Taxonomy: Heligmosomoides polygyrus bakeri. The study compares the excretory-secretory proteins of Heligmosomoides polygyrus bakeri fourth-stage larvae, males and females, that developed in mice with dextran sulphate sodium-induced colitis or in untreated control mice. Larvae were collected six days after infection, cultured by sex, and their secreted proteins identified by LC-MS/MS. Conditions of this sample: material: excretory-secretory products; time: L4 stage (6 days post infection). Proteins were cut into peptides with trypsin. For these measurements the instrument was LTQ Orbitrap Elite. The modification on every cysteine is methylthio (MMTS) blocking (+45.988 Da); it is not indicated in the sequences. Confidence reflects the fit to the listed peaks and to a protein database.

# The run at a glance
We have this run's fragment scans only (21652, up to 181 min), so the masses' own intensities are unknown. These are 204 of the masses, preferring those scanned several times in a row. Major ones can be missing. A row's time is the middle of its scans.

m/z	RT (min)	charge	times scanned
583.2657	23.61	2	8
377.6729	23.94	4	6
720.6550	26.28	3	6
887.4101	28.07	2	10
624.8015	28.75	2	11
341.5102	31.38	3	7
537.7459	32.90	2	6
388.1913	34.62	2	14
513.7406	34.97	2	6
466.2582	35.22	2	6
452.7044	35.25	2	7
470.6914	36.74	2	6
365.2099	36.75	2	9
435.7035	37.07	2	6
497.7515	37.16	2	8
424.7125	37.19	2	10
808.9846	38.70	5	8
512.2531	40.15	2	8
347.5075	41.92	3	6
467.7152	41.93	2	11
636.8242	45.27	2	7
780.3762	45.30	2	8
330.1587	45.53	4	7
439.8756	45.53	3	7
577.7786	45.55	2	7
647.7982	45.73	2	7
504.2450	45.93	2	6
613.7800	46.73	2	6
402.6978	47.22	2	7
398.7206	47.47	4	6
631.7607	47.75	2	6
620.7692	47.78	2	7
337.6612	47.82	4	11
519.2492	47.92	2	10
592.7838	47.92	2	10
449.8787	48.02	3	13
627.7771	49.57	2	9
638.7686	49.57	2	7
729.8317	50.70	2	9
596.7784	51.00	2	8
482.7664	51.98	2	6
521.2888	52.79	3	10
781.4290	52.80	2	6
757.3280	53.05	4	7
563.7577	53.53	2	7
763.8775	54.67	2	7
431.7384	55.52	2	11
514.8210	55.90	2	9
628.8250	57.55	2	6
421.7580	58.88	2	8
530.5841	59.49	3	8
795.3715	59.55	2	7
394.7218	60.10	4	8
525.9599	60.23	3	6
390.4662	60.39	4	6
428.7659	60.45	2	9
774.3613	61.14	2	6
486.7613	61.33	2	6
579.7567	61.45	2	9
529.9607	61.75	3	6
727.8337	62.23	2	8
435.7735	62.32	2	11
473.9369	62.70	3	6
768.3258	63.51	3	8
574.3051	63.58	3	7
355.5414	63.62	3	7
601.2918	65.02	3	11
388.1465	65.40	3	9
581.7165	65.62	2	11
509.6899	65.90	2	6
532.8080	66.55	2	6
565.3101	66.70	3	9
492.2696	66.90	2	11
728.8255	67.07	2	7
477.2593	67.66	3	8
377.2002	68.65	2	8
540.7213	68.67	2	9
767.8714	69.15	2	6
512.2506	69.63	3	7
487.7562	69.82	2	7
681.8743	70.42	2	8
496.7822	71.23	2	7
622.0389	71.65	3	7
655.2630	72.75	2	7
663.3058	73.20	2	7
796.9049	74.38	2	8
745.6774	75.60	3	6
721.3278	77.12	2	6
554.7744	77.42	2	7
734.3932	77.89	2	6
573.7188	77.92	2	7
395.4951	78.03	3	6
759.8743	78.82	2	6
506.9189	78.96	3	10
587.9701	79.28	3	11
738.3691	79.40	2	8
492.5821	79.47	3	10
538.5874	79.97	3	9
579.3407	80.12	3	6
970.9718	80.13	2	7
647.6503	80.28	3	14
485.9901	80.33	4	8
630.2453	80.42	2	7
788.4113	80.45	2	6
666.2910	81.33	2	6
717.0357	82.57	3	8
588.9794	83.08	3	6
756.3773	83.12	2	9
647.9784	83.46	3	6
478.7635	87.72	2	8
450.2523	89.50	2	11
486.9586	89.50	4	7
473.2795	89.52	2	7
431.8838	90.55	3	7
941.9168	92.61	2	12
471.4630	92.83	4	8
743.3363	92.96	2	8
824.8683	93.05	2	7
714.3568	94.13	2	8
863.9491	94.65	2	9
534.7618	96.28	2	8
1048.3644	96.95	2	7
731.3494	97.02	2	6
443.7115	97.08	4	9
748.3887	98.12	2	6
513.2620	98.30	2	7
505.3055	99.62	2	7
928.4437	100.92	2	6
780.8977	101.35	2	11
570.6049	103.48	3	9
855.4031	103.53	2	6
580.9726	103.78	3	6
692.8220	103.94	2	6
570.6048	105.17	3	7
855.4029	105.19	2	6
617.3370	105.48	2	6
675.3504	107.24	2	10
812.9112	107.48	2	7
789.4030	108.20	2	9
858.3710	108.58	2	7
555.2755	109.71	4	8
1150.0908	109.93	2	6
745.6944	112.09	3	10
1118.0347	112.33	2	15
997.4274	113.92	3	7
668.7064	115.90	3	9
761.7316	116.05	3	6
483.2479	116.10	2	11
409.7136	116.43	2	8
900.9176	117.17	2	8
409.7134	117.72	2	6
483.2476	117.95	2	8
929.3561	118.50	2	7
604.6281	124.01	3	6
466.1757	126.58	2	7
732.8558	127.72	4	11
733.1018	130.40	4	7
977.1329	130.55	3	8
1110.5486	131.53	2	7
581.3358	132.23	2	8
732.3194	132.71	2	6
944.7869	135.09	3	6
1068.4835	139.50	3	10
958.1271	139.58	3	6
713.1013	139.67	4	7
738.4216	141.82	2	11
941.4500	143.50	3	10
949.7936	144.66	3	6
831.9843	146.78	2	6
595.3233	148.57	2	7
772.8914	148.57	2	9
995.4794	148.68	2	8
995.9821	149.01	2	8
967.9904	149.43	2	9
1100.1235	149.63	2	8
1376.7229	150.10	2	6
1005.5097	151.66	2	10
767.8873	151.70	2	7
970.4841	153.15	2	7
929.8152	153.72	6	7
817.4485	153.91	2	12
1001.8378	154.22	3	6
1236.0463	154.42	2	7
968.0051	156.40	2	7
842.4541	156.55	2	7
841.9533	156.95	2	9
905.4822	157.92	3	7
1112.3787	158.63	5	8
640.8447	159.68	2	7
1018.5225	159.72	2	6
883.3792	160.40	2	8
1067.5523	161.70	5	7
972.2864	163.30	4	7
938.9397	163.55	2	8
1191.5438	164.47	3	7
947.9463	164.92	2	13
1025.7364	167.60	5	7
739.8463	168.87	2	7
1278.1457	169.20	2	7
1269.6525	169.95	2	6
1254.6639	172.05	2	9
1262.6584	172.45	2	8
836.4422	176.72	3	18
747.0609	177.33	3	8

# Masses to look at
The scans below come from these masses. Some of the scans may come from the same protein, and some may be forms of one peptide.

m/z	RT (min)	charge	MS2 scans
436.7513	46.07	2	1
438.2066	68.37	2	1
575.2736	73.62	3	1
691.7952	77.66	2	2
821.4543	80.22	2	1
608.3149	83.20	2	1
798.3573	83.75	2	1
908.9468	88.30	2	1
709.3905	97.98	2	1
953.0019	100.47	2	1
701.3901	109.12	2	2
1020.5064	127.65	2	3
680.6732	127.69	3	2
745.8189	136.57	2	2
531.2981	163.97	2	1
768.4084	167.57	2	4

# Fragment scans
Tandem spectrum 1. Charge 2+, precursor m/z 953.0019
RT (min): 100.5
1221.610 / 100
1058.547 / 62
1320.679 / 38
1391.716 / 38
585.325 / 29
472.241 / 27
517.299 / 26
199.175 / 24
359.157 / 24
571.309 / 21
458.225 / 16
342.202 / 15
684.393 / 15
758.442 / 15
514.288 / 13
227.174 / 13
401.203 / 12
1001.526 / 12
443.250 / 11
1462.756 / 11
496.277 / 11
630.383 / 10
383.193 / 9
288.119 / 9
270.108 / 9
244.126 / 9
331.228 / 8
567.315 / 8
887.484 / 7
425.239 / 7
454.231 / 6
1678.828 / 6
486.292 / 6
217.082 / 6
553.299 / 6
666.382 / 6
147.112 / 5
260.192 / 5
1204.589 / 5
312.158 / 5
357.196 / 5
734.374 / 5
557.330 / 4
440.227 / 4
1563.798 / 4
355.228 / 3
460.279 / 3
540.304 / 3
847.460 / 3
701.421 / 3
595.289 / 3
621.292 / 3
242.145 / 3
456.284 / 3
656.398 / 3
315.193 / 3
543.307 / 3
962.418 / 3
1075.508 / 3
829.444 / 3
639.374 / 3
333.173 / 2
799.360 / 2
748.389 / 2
Best hit: LIDTAAVYGNEGAIGEAIK (prob. 0.99)
Annotated peaks:
y1: 147.112
y4: 460.279
y5: 517.299
y6: 630.383
y7: 701.421
y8: 758.442
y9: 887.484
y10: 1001.526
y11: 1058.547
y12: 1221.610
y13: 1320.679
y14: 1391.716
y15: 1462.756
y16: 1563.798
y17: 1678.828
b2: 227.174
b3: 342.202
b4: 443.250
b5: 514.288
b6: 585.325
b7: 684.393
b8: 847.460
b12: 1204.589
b4-H2O: 425.239
b5-H2O: 496.277
b6-H2O: 567.315
b7-H2O: 666.382
b8-H2O: 829.444
a5: 486.292
a6: 557.330
a7: 656.398
int. DT: 217.082
int. DTA-H2O: 270.108
int. DTA: 288.119
int. DTAA: 359.157
int. IDTA: 401.203

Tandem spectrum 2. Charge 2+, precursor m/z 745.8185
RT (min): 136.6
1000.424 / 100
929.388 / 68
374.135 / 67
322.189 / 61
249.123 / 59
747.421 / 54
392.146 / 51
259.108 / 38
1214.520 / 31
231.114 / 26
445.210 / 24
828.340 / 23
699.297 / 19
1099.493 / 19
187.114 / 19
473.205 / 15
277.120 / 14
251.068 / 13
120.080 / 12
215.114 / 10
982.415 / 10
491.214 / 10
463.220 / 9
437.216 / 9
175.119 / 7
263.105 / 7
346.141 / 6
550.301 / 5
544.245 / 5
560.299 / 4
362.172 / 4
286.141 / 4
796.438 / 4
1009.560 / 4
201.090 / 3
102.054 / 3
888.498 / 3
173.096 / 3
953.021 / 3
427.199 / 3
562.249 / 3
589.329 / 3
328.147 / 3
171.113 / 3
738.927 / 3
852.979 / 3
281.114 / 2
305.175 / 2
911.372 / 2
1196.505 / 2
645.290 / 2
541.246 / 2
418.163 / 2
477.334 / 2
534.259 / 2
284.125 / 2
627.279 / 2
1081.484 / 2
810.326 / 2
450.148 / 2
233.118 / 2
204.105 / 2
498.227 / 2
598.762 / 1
Best hit: EFDVATECLDFR (prob. 0.99)
Annotated peaks:
y1: 175.119
y2: 322.189
y3: 437.216
y4: 550.301
y5: 699.297
y6: 828.340
y7: 929.388
y8: 1000.424
y9: 1099.493
y10: 1214.520
b2: 277.120
b3: 392.146
b4: 491.214
b5: 562.249
y6-H2O: 810.326
y7-H2O: 911.372
y8-H2O: 982.415
y9-H2O: 1081.484
y9-H2O²⁺: 541.246
y10-H2O: 1196.505
y10-H2O²⁺: 598.762
b2-H2O: 259.108
b3-H2O: 374.135
b4-H2O: 473.205
b5-H2O: 544.245
b6-H2O: 645.290
a1: 102.054
a2: 249.123
a4: 463.220
a5: 534.259
int. VA: 171.113
int. FD: 263.105
int. DVA: 286.141
int. FDV: 362.172
Imm-F: 120.080

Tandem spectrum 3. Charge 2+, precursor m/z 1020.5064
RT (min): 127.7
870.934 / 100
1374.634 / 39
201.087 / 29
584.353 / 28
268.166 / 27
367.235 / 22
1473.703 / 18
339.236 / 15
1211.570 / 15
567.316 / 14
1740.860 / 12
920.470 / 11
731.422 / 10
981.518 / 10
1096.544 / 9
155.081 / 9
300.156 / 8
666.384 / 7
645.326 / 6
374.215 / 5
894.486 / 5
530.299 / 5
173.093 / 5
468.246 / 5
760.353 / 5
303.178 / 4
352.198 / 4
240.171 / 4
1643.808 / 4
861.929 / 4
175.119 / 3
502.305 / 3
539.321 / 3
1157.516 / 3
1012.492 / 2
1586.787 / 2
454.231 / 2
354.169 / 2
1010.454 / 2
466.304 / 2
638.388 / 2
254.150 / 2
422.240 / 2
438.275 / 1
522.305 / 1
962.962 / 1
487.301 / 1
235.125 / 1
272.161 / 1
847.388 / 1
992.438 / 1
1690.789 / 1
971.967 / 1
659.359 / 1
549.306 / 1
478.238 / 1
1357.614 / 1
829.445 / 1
Best hit: AEVPGLVYDDSYFPLAQR (prob. 0.99)
Annotated peaks:
y1: 175.119
y2: 303.178
y3: 374.215
y4: 487.301
y5: 584.353
y6: 731.422
y7: 894.486
y8: 981.518
y9: 1096.544
y10: 1211.570
y11: 1374.634
y12: 1473.703
y13: 1586.787
y14: 1643.808
y15: 1740.860
y15²⁺: 870.934
y16²⁺: 920.470
b2: 201.087
b3: 300.156
b5: 454.231
b6: 567.316
b7: 666.384
b8: 829.445
y11-NH3: 1357.614
y15-H2O²⁺: 861.929
b6-H2O: 549.306
a2: 173.093
a3: 272.161
a6: 539.321
a7: 638.388
int. PG: 155.081
int. VPG: 254.150
int. PGL: 268.166
int. VPGL: 367.235
int. PGLVY: 530.299
int. PGLVYD: 645.326

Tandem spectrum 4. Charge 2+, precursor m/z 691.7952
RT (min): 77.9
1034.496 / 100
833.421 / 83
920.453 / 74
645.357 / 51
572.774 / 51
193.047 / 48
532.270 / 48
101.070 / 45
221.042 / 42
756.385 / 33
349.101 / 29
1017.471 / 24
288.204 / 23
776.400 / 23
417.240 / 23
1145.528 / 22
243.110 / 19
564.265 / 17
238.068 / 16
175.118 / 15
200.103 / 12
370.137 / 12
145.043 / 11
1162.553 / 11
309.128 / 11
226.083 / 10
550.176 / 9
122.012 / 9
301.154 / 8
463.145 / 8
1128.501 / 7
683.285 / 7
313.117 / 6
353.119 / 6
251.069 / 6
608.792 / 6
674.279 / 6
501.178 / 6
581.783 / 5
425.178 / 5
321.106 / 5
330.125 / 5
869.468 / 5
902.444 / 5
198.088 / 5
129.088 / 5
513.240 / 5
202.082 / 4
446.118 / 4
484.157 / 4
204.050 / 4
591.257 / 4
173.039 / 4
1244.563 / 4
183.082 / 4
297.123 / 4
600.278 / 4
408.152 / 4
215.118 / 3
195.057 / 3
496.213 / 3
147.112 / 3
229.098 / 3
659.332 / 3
Best hit: CAQNSGMIDELR (prob. 0.99)
Annotated peaks:
y1: 175.118
y2: 288.204
y4: 532.270
y5: 645.357
y6: 776.400
y7: 833.421
y8: 920.453
y9: 1034.496
y10: 1162.553
y10²⁺: 581.783
b2: 221.042
b3: 349.101
b4: 463.145
b5: 550.176
y8-H2O: 902.444
y9-NH3: 1017.471
y10-NH3: 1145.528
y10-H2O²⁺: 572.774
y11-NH3²⁺: 608.792
b4-NH3: 446.118
a2: 193.047
a3: 321.106
p-NH3²⁺: 683.285
int. AQ: 200.103
int. NS: 202.082
int. QN: 243.110
Imm-Q: 101.070

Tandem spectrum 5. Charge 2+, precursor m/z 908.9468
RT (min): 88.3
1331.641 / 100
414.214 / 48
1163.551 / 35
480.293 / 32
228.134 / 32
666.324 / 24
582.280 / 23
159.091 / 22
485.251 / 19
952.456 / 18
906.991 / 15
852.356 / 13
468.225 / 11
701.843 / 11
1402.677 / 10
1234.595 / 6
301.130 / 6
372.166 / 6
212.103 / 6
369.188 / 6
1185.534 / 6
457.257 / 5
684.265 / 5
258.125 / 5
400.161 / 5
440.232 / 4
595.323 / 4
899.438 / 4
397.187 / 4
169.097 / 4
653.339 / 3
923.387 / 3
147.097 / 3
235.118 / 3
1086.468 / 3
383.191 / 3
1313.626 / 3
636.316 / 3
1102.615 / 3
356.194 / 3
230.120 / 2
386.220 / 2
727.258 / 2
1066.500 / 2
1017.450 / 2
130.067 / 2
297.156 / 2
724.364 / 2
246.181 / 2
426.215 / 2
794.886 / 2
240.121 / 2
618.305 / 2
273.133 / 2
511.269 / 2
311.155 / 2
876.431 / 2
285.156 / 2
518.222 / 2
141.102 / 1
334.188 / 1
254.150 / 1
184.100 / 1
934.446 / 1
Best hit: LNWAPAPNPMEDPHVK at M+1 (prob. 0.99)
Annotated peaks:
y2: 246.181
y4: 480.293
y5: 595.323
y6: 724.364
y8: 952.456
y9: 1066.500
y10: 1163.551
y10²⁺: 582.280
y11: 1234.595
y12: 1331.641
y12²⁺: 666.324
y13: 1402.677
y13²⁺: 701.843
y14²⁺: 794.886
b2: 228.134
b3: 414.214
b4: 485.251
b6: 653.339
y8-H2O: 934.446
y12-H2O: 1313.626
b3-NH3: 397.187
b4-NH3: 468.225
b6-NH3: 636.316
a3: 386.220
a4: 457.257
p-H2O²⁺: 899.438
int. AP-CO: 141.102
int. AP: 169.097
int. PN: 212.103
int. PH: 235.118
int. WA: 258.125
int. NW-CO: 273.133
int. NW: 301.130
int. PHV: 334.188
int. NWA: 372.166
int. WAPA: 426.215
int. PNPMED: 684.265
Imm-W: 159.091

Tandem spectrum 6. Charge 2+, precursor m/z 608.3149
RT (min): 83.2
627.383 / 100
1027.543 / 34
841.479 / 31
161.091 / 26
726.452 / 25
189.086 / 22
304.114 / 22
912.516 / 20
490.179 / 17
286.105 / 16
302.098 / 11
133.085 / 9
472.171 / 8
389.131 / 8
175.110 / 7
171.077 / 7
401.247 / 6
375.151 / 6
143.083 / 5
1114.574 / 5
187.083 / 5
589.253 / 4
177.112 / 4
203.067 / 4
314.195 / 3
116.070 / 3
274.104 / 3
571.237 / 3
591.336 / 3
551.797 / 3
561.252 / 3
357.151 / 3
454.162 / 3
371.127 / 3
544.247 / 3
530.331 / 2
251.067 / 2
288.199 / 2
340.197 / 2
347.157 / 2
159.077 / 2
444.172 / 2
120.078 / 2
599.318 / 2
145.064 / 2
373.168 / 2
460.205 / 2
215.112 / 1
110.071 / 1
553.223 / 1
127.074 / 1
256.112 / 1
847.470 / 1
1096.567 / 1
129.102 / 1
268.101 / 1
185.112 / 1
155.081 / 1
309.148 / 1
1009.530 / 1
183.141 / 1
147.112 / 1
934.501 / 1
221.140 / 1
Best hit: TSDADVPELIR (prob. 0.99)
Annotated peaks:
y4: 530.331
y5: 627.383
y5²⁺: 314.195
y6: 726.452
y7: 841.479
y8: 912.516
y9: 1027.543
y10: 1114.574
b2: 189.086
b3: 304.114
b4: 375.151
b5: 490.179
b6: 589.253
y9-H2O: 1009.530
y10-H2O: 1096.567
b2-H2O: 171.077
b3-H2O: 286.105
b5-H2O: 472.171
b6-H2O: 571.237
a2: 161.091
a4: 347.157
a6: 561.252
int. SD: 203.067
int. SDA: 274.104
int. DAD: 302.098
int. SDAD: 389.131

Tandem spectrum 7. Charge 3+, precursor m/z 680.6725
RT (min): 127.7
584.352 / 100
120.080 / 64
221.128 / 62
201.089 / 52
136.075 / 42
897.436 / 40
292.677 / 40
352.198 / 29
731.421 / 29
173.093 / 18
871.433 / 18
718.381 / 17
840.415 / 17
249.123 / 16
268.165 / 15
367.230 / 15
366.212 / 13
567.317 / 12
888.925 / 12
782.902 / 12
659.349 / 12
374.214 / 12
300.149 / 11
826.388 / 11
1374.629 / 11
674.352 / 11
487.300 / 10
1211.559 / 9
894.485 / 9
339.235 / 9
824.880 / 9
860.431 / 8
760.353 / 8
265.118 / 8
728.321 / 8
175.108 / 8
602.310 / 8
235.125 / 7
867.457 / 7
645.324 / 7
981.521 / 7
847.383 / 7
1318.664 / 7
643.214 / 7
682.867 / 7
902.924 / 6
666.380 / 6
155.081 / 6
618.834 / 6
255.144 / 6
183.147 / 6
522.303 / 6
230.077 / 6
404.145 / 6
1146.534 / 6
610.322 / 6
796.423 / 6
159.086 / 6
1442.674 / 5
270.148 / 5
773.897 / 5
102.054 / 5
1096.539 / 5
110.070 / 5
The same neutral mass as scan 3, at another charge and at about the same time. Shared peaks include scan 3's y4, y5, y6, y7, y8, y9, y10 and y11.
Best hit: AEVPGLVYDDSYFPLAQR (prob. 0.99)
Annotated peaks:
y3: 374.214
y4: 487.300
y5: 584.352
y5²⁺: 292.677
y6: 731.421
y6²⁺: 366.212
y7: 894.485
y8: 981.521
y9: 1096.539
y10: 1211.559
y11: 1374.629
b2: 201.089
b6: 567.317
b7: 666.380
b11: 1146.534
a2: 173.093
int. PG: 155.081
int. PGL: 268.165
int. PGLVYD: 645.324
Imm-E: 102.054
Imm-F: 120.080
Imm-Y: 136.075

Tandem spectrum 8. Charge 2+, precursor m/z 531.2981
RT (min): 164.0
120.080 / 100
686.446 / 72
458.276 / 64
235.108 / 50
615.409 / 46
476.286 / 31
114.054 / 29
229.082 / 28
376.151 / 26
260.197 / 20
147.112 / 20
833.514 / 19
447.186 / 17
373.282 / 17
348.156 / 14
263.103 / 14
Best hit: (ac)-ADFALELLK (prob. 0.99)
Annotated peaks:
y1: 147.112
y2: 260.197
y3: 373.282
y5: 615.409
y6: 686.446
y7: 833.514
b1: 114.054
b2: 229.082
b3: 376.151
b4: 447.186
a3: 348.156
int. DF-CO: 235.108
int. DF: 263.103
Imm-F: 120.080

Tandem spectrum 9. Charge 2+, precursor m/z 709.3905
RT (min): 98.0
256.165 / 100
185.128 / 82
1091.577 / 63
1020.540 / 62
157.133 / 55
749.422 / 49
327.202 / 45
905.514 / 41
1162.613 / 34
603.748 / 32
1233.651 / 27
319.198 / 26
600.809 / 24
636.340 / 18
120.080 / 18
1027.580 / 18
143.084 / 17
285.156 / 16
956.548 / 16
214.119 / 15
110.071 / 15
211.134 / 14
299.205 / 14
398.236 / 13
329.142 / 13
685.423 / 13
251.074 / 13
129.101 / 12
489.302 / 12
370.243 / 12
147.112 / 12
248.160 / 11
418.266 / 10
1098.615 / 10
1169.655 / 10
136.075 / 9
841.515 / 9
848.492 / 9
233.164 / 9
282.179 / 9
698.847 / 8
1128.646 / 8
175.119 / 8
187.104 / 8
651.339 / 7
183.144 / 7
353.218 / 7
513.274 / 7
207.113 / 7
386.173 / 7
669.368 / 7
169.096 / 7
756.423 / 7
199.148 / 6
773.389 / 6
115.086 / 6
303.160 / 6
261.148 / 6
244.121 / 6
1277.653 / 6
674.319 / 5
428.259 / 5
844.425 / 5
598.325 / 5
Best hit: ALAAADGVLM(ox)AVATK (prob. 0.99)
Annotated peaks:
y1: 147.112
y2: 248.160
y3: 319.198
y4: 418.266
y5: 489.302
y6: 636.340
y7: 749.422
y8: 848.492
y9: 905.514
y10: 1020.540
y11: 1091.577
y12: 1162.613
y13: 1233.651
b2: 185.128
b3: 256.165
b4: 327.202
b5: 398.236
y1-H2O: 129.101
y7-CH4SO: 685.423
y9-CH4SO: 841.515
y10-CH4SO: 956.548
y11-CH4SO: 1027.580
y12-CH4SO: 1098.615
y13-CH4SO: 1169.655
a2: 157.133
a5: 370.243
int. AAA: 214.119

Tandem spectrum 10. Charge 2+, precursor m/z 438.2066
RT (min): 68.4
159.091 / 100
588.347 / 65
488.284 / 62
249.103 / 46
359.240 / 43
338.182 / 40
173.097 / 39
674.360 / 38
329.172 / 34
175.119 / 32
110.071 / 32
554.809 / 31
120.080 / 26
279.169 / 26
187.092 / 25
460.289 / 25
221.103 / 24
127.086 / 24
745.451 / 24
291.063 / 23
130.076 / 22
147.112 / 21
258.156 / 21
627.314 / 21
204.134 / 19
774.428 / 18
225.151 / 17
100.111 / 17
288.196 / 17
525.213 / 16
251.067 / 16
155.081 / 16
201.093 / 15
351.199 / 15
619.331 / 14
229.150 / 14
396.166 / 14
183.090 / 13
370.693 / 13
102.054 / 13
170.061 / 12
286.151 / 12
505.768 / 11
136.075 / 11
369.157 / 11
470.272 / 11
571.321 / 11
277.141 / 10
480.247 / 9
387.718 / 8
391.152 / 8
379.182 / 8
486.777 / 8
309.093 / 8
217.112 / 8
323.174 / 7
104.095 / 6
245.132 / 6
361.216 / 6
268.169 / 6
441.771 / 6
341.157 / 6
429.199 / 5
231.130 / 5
Best hit: (pyro)-QHFEFGK (prob. 0.60)
Annotated peaks:
y1: 147.112
y2: 204.134
y3: 351.199
y4: 480.247
y5: 627.314
b2: 249.103
b3: 396.166
b4: 525.213
a2: 221.103
p-H2O²⁺: 429.199
Imm-E: 102.054
Imm-H: 110.071
Imm-F: 120.080

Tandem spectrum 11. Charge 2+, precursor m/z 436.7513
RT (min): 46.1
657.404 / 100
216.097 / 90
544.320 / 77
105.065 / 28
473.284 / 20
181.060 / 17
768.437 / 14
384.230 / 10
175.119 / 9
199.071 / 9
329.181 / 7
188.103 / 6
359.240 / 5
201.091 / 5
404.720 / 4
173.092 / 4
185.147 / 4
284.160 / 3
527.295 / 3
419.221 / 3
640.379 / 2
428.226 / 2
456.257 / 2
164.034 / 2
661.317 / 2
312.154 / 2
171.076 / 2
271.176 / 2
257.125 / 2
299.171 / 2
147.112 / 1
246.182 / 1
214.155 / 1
Best hit: SQIANALR (prob. 0.99)
Annotated peaks:
y1: 175.119
y3: 359.240
y4: 473.284
y5: 544.320
y6: 657.404
b2: 216.097
b3: 329.181
y2-NH3: 271.176
y4-NH3: 456.257
y5-NH3: 527.295
y6-NH3: 640.379
y7-NH3: 768.437
b2-NH3: 199.071
b3-NH3: 312.154
a2: 188.103
int. ANA: 257.125
int. IAN: 299.171

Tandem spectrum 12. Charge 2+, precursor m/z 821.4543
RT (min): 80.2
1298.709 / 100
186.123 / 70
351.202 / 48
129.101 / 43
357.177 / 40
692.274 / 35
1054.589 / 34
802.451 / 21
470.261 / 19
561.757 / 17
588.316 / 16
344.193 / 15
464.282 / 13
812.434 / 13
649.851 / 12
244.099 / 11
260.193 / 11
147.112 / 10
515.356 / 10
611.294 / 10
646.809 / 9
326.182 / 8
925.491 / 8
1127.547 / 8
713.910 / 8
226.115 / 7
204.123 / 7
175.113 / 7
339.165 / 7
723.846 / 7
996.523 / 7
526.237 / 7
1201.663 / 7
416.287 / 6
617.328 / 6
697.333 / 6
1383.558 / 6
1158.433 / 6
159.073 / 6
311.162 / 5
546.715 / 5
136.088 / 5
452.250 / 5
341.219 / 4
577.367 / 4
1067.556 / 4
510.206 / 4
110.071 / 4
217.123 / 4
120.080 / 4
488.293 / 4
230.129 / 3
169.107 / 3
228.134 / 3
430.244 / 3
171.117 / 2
Best hit: SAGKPFPVNNDVGVLK (prob. 0.95)
Annotated peaks:
y1: 147.112
y2: 260.193
y4: 416.287
y5: 515.356
y10: 1054.589
y11: 1201.663
y12: 1298.709
y12²⁺: 649.851
y13²⁺: 713.910
b4: 344.193
b6: 588.316
b11: 1127.547
y1-H2O: 129.101
y9-H2O²⁺: 470.261
b4-H2O: 326.182
p-H2O²⁺: 812.434
int. GKPF: 430.244
Imm-F: 120.080

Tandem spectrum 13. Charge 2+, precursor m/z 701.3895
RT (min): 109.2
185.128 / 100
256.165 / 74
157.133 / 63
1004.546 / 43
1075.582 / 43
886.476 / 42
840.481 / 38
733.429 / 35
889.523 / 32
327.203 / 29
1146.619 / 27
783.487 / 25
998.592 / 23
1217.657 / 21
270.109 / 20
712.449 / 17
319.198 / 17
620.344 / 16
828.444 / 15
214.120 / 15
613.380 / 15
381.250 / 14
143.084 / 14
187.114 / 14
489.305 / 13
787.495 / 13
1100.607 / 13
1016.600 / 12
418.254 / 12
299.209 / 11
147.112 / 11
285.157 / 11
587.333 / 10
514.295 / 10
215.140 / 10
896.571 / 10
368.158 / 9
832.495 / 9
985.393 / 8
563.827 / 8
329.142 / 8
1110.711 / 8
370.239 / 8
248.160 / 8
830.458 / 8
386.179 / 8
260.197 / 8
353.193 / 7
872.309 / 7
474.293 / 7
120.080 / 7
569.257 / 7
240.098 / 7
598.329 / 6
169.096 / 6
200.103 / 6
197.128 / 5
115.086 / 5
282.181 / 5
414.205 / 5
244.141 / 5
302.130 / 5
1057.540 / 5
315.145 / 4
Relative to scan 9, this peptide measures about 16.00 Da lighter. The peaks in common include that scan's b2, b3, b4, y1, y2, y3 and y5. Moved by the same mass: scan 9's y6 to 620.344, y7 to 733.429, y8 to 832.495, y9 to 889.523, y10 to 1004.546.
Best hit: ALAAADGVLMAVATK (prob. 0.99)
Annotated peaks:
y1: 147.112
y2: 248.160
y3: 319.198
y5: 489.305
y6: 620.344
y7: 733.429
y8: 832.495
y9: 889.523
y10: 1004.546
y11: 1075.582
y12: 1146.619
y13: 1217.657
b2: 185.128
b3: 256.165
b4: 327.203
a2: 157.133
a4: 299.209
int. AAA: 214.120

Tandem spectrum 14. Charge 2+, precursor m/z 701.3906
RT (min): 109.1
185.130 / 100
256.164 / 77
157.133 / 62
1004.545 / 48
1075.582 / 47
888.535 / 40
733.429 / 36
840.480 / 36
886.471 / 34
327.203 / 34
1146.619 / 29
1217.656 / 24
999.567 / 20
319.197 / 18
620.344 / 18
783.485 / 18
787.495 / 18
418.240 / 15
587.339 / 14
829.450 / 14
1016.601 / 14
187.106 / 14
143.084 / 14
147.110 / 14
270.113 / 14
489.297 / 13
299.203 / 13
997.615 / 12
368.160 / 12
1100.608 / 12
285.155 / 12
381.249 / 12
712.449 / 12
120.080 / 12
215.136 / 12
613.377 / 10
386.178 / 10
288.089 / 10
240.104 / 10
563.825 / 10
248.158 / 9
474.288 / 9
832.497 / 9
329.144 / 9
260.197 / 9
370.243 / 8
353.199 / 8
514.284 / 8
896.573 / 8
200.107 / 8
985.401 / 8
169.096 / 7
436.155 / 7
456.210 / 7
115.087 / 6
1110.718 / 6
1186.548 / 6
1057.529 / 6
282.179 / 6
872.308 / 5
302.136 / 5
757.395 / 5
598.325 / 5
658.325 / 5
The same precursor as scan 13 and at about the same time. Shared peaks include that scan's y3, y6, y7, y8, y10, y11, y12 and y13.
Best hit: ALAAADGVLMAVATK (prob. 0.99)
Annotated peaks:
y2: 248.158
y3: 319.197
y6: 620.344
y7: 733.429
y8: 832.497
y10: 1004.545
y11: 1075.582
y12: 1146.619
y13: 1217.656
b2: 185.130
b3: 256.164
b4: 327.203
a2: 157.133
int. AAAD: 329.144

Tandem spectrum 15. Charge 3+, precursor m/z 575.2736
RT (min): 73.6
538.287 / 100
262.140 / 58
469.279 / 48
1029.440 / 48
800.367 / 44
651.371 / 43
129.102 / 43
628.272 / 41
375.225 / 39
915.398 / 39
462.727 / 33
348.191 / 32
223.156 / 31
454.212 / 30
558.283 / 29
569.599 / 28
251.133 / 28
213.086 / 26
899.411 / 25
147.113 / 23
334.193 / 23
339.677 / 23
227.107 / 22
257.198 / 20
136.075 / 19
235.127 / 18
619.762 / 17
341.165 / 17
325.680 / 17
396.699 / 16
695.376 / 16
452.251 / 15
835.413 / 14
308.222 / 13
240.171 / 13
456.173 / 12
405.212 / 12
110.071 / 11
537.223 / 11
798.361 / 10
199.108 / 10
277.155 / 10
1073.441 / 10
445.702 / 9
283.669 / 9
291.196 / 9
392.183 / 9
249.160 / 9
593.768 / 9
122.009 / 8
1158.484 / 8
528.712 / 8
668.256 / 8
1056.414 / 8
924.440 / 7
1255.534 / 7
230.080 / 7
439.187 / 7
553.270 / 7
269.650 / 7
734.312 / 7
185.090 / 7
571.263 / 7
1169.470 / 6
Best hit: KKPDPENDCIYLDK (prob. 0.99)
Annotated peaks:
y1: 147.113
y2: 262.140
y3: 375.225
y4: 538.287
y4²⁺: 269.650
y5: 651.371
y6: 800.367
y7: 915.398
y8: 1029.440
y9: 1158.484
y10: 1255.534
y10²⁺: 628.272
y12²⁺: 734.312
y13²⁺: 798.361
b2: 257.198
b2²⁺: 129.102
b4: 469.279
b5²⁺: 283.669
b6: 695.376
b6²⁺: 348.191
b7²⁺: 405.212
b8: 924.440
b8²⁺: 462.727
b9: 1073.441
b9²⁺: 537.223
b10²⁺: 593.768
y10-NH3²⁺: 619.762
b2-NH3: 240.171
b4-NH3: 452.251
b6-NH3²⁺: 339.677
b7-NH3²⁺: 396.699
b8-NH3²⁺: 454.212
b9-NH3: 1056.414
b9-NH3²⁺: 528.712
p-NH3³⁺: 569.599
int. PD: 213.086
int. ND: 230.080
int. IY-CO: 249.160
int. IY: 277.155
int. YLD: 392.183
int. DPEN: 456.173
int. PDPEND: 668.256
Imm-Y: 136.075

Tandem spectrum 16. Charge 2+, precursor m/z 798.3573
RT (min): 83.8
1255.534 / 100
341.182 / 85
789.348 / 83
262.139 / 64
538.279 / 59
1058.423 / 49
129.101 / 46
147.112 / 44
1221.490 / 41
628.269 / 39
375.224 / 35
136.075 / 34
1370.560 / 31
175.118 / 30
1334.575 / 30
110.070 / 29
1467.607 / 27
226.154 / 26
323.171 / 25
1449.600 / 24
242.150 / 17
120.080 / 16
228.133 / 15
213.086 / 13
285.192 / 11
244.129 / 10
Compared with scan 15, this peptide measures about 128.10 Da lighter. Recurring here: that scan's y1, y2, y3, y10 and y10²⁺. Moved by the same mass: that scan's b4 to 341.182 (b3 here).
Best hit: KPDPENDCIYLDK (prob. 0.99)
Annotated peaks:
y1: 147.112
y2: 262.139
y3: 375.224
y10: 1255.534
y10²⁺: 628.269
y11: 1370.560
y12: 1467.607
b2: 226.154
b3: 341.182
b9: 1058.423
b10: 1221.490
b11: 1334.575
b12: 1449.600
y1-H2O: 129.101
y2-H2O: 244.129
b3-H2O: 323.171
p-H2O²⁺: 789.348
int. PD: 213.086
Imm-Y: 136.075

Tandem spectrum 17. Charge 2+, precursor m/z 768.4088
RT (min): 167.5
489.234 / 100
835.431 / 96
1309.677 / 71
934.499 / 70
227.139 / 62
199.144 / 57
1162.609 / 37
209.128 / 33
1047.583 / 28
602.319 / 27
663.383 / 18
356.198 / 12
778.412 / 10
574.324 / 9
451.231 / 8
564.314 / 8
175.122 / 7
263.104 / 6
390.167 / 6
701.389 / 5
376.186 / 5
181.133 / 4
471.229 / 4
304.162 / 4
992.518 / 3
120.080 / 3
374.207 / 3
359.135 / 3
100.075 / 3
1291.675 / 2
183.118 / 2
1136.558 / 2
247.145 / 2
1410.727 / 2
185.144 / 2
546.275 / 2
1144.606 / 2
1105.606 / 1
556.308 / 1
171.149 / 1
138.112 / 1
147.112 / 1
Best hit: unidentified

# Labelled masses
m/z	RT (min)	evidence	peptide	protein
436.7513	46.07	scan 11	SQIANALR	SERPIN domain-containing protein (A0A183FBA8)
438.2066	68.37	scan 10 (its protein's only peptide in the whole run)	(pyro)-QHFEFGK (uncertain)	acid phosphatase (A0A183FBH8), if the peptide is right (rests on one peptide)
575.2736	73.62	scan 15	KKPDPENDCIYLDK	TFIIIC_sub6 domain-containing protein (A0A183FQV5)
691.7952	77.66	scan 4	CAQNSGMIDELR	SCP domain-containing protein (A0A183GAE5)
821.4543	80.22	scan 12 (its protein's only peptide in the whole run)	SAGKPFPVNNDVGVLK	Coatomer subunit delta (A0A183GIG7) (rests on one peptide)
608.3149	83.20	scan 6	TSDADVPELIR	SERPIN domain-containing protein (A0A183FBA8)
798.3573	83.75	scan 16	KPDPENDCIYLDK	TFIIIC_sub6 domain-containing protein (A0A183FQV5)
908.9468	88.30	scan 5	LNWAPAPNPMEDPHVK at M+1	Aldo_ket_red domain-containing protein (A0A183FTW3)
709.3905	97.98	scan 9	ALAAADGVLM(ox)AVATK	SERPIN domain-containing protein (A0A183FBA8)
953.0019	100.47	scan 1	LIDTAAVYGNEGAIGEAIK	a variant or close relative of Aldo_ket_red domain-containing protein (A0A183FTW3)
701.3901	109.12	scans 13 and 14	ALAAADGVLMAVATK	SERPIN domain-containing protein (A0A183FBA8)
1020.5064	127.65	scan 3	AEVPGLVYDDSYFPLAQR	TFIIIC_sub6 domain-containing protein (A0A183FQV5)
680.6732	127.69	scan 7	AEVPGLVYDDSYFPLAQR	TFIIIC_sub6 domain-containing protein (A0A183FQV5)
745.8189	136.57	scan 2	EFDVATECLDFR	SERPIN domain-containing protein (A0A183FBA8)
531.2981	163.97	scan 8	(ac)-ADFALELLK	SERPIN domain-containing protein (A0A183FBA8)
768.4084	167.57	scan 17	not assigned	-

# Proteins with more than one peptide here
- Scans 1 and 5: 2 peptides of Aldo_ket_red domain-containing protein (HPBE_LOCUS11560, A0A183FTW3) or of its close relatives.
- Scans 2, 6, 8, 9, 11, 13 and 14: 5 peptides of SERPIN domain-containing protein (HPBE_LOCUS3451, A0A183FBA8). These scans cover residues 2-10, 42-49, 51-76 and 96-107 of its 122 residues.
- Scans 3, 7, 15 and 16: 3 peptides of TFIIIC_sub6 domain-containing protein (HPBE_LOCUS10155, A0A183FQV5). These scans cover residues 74-91 and 97-110 of its 228 residues.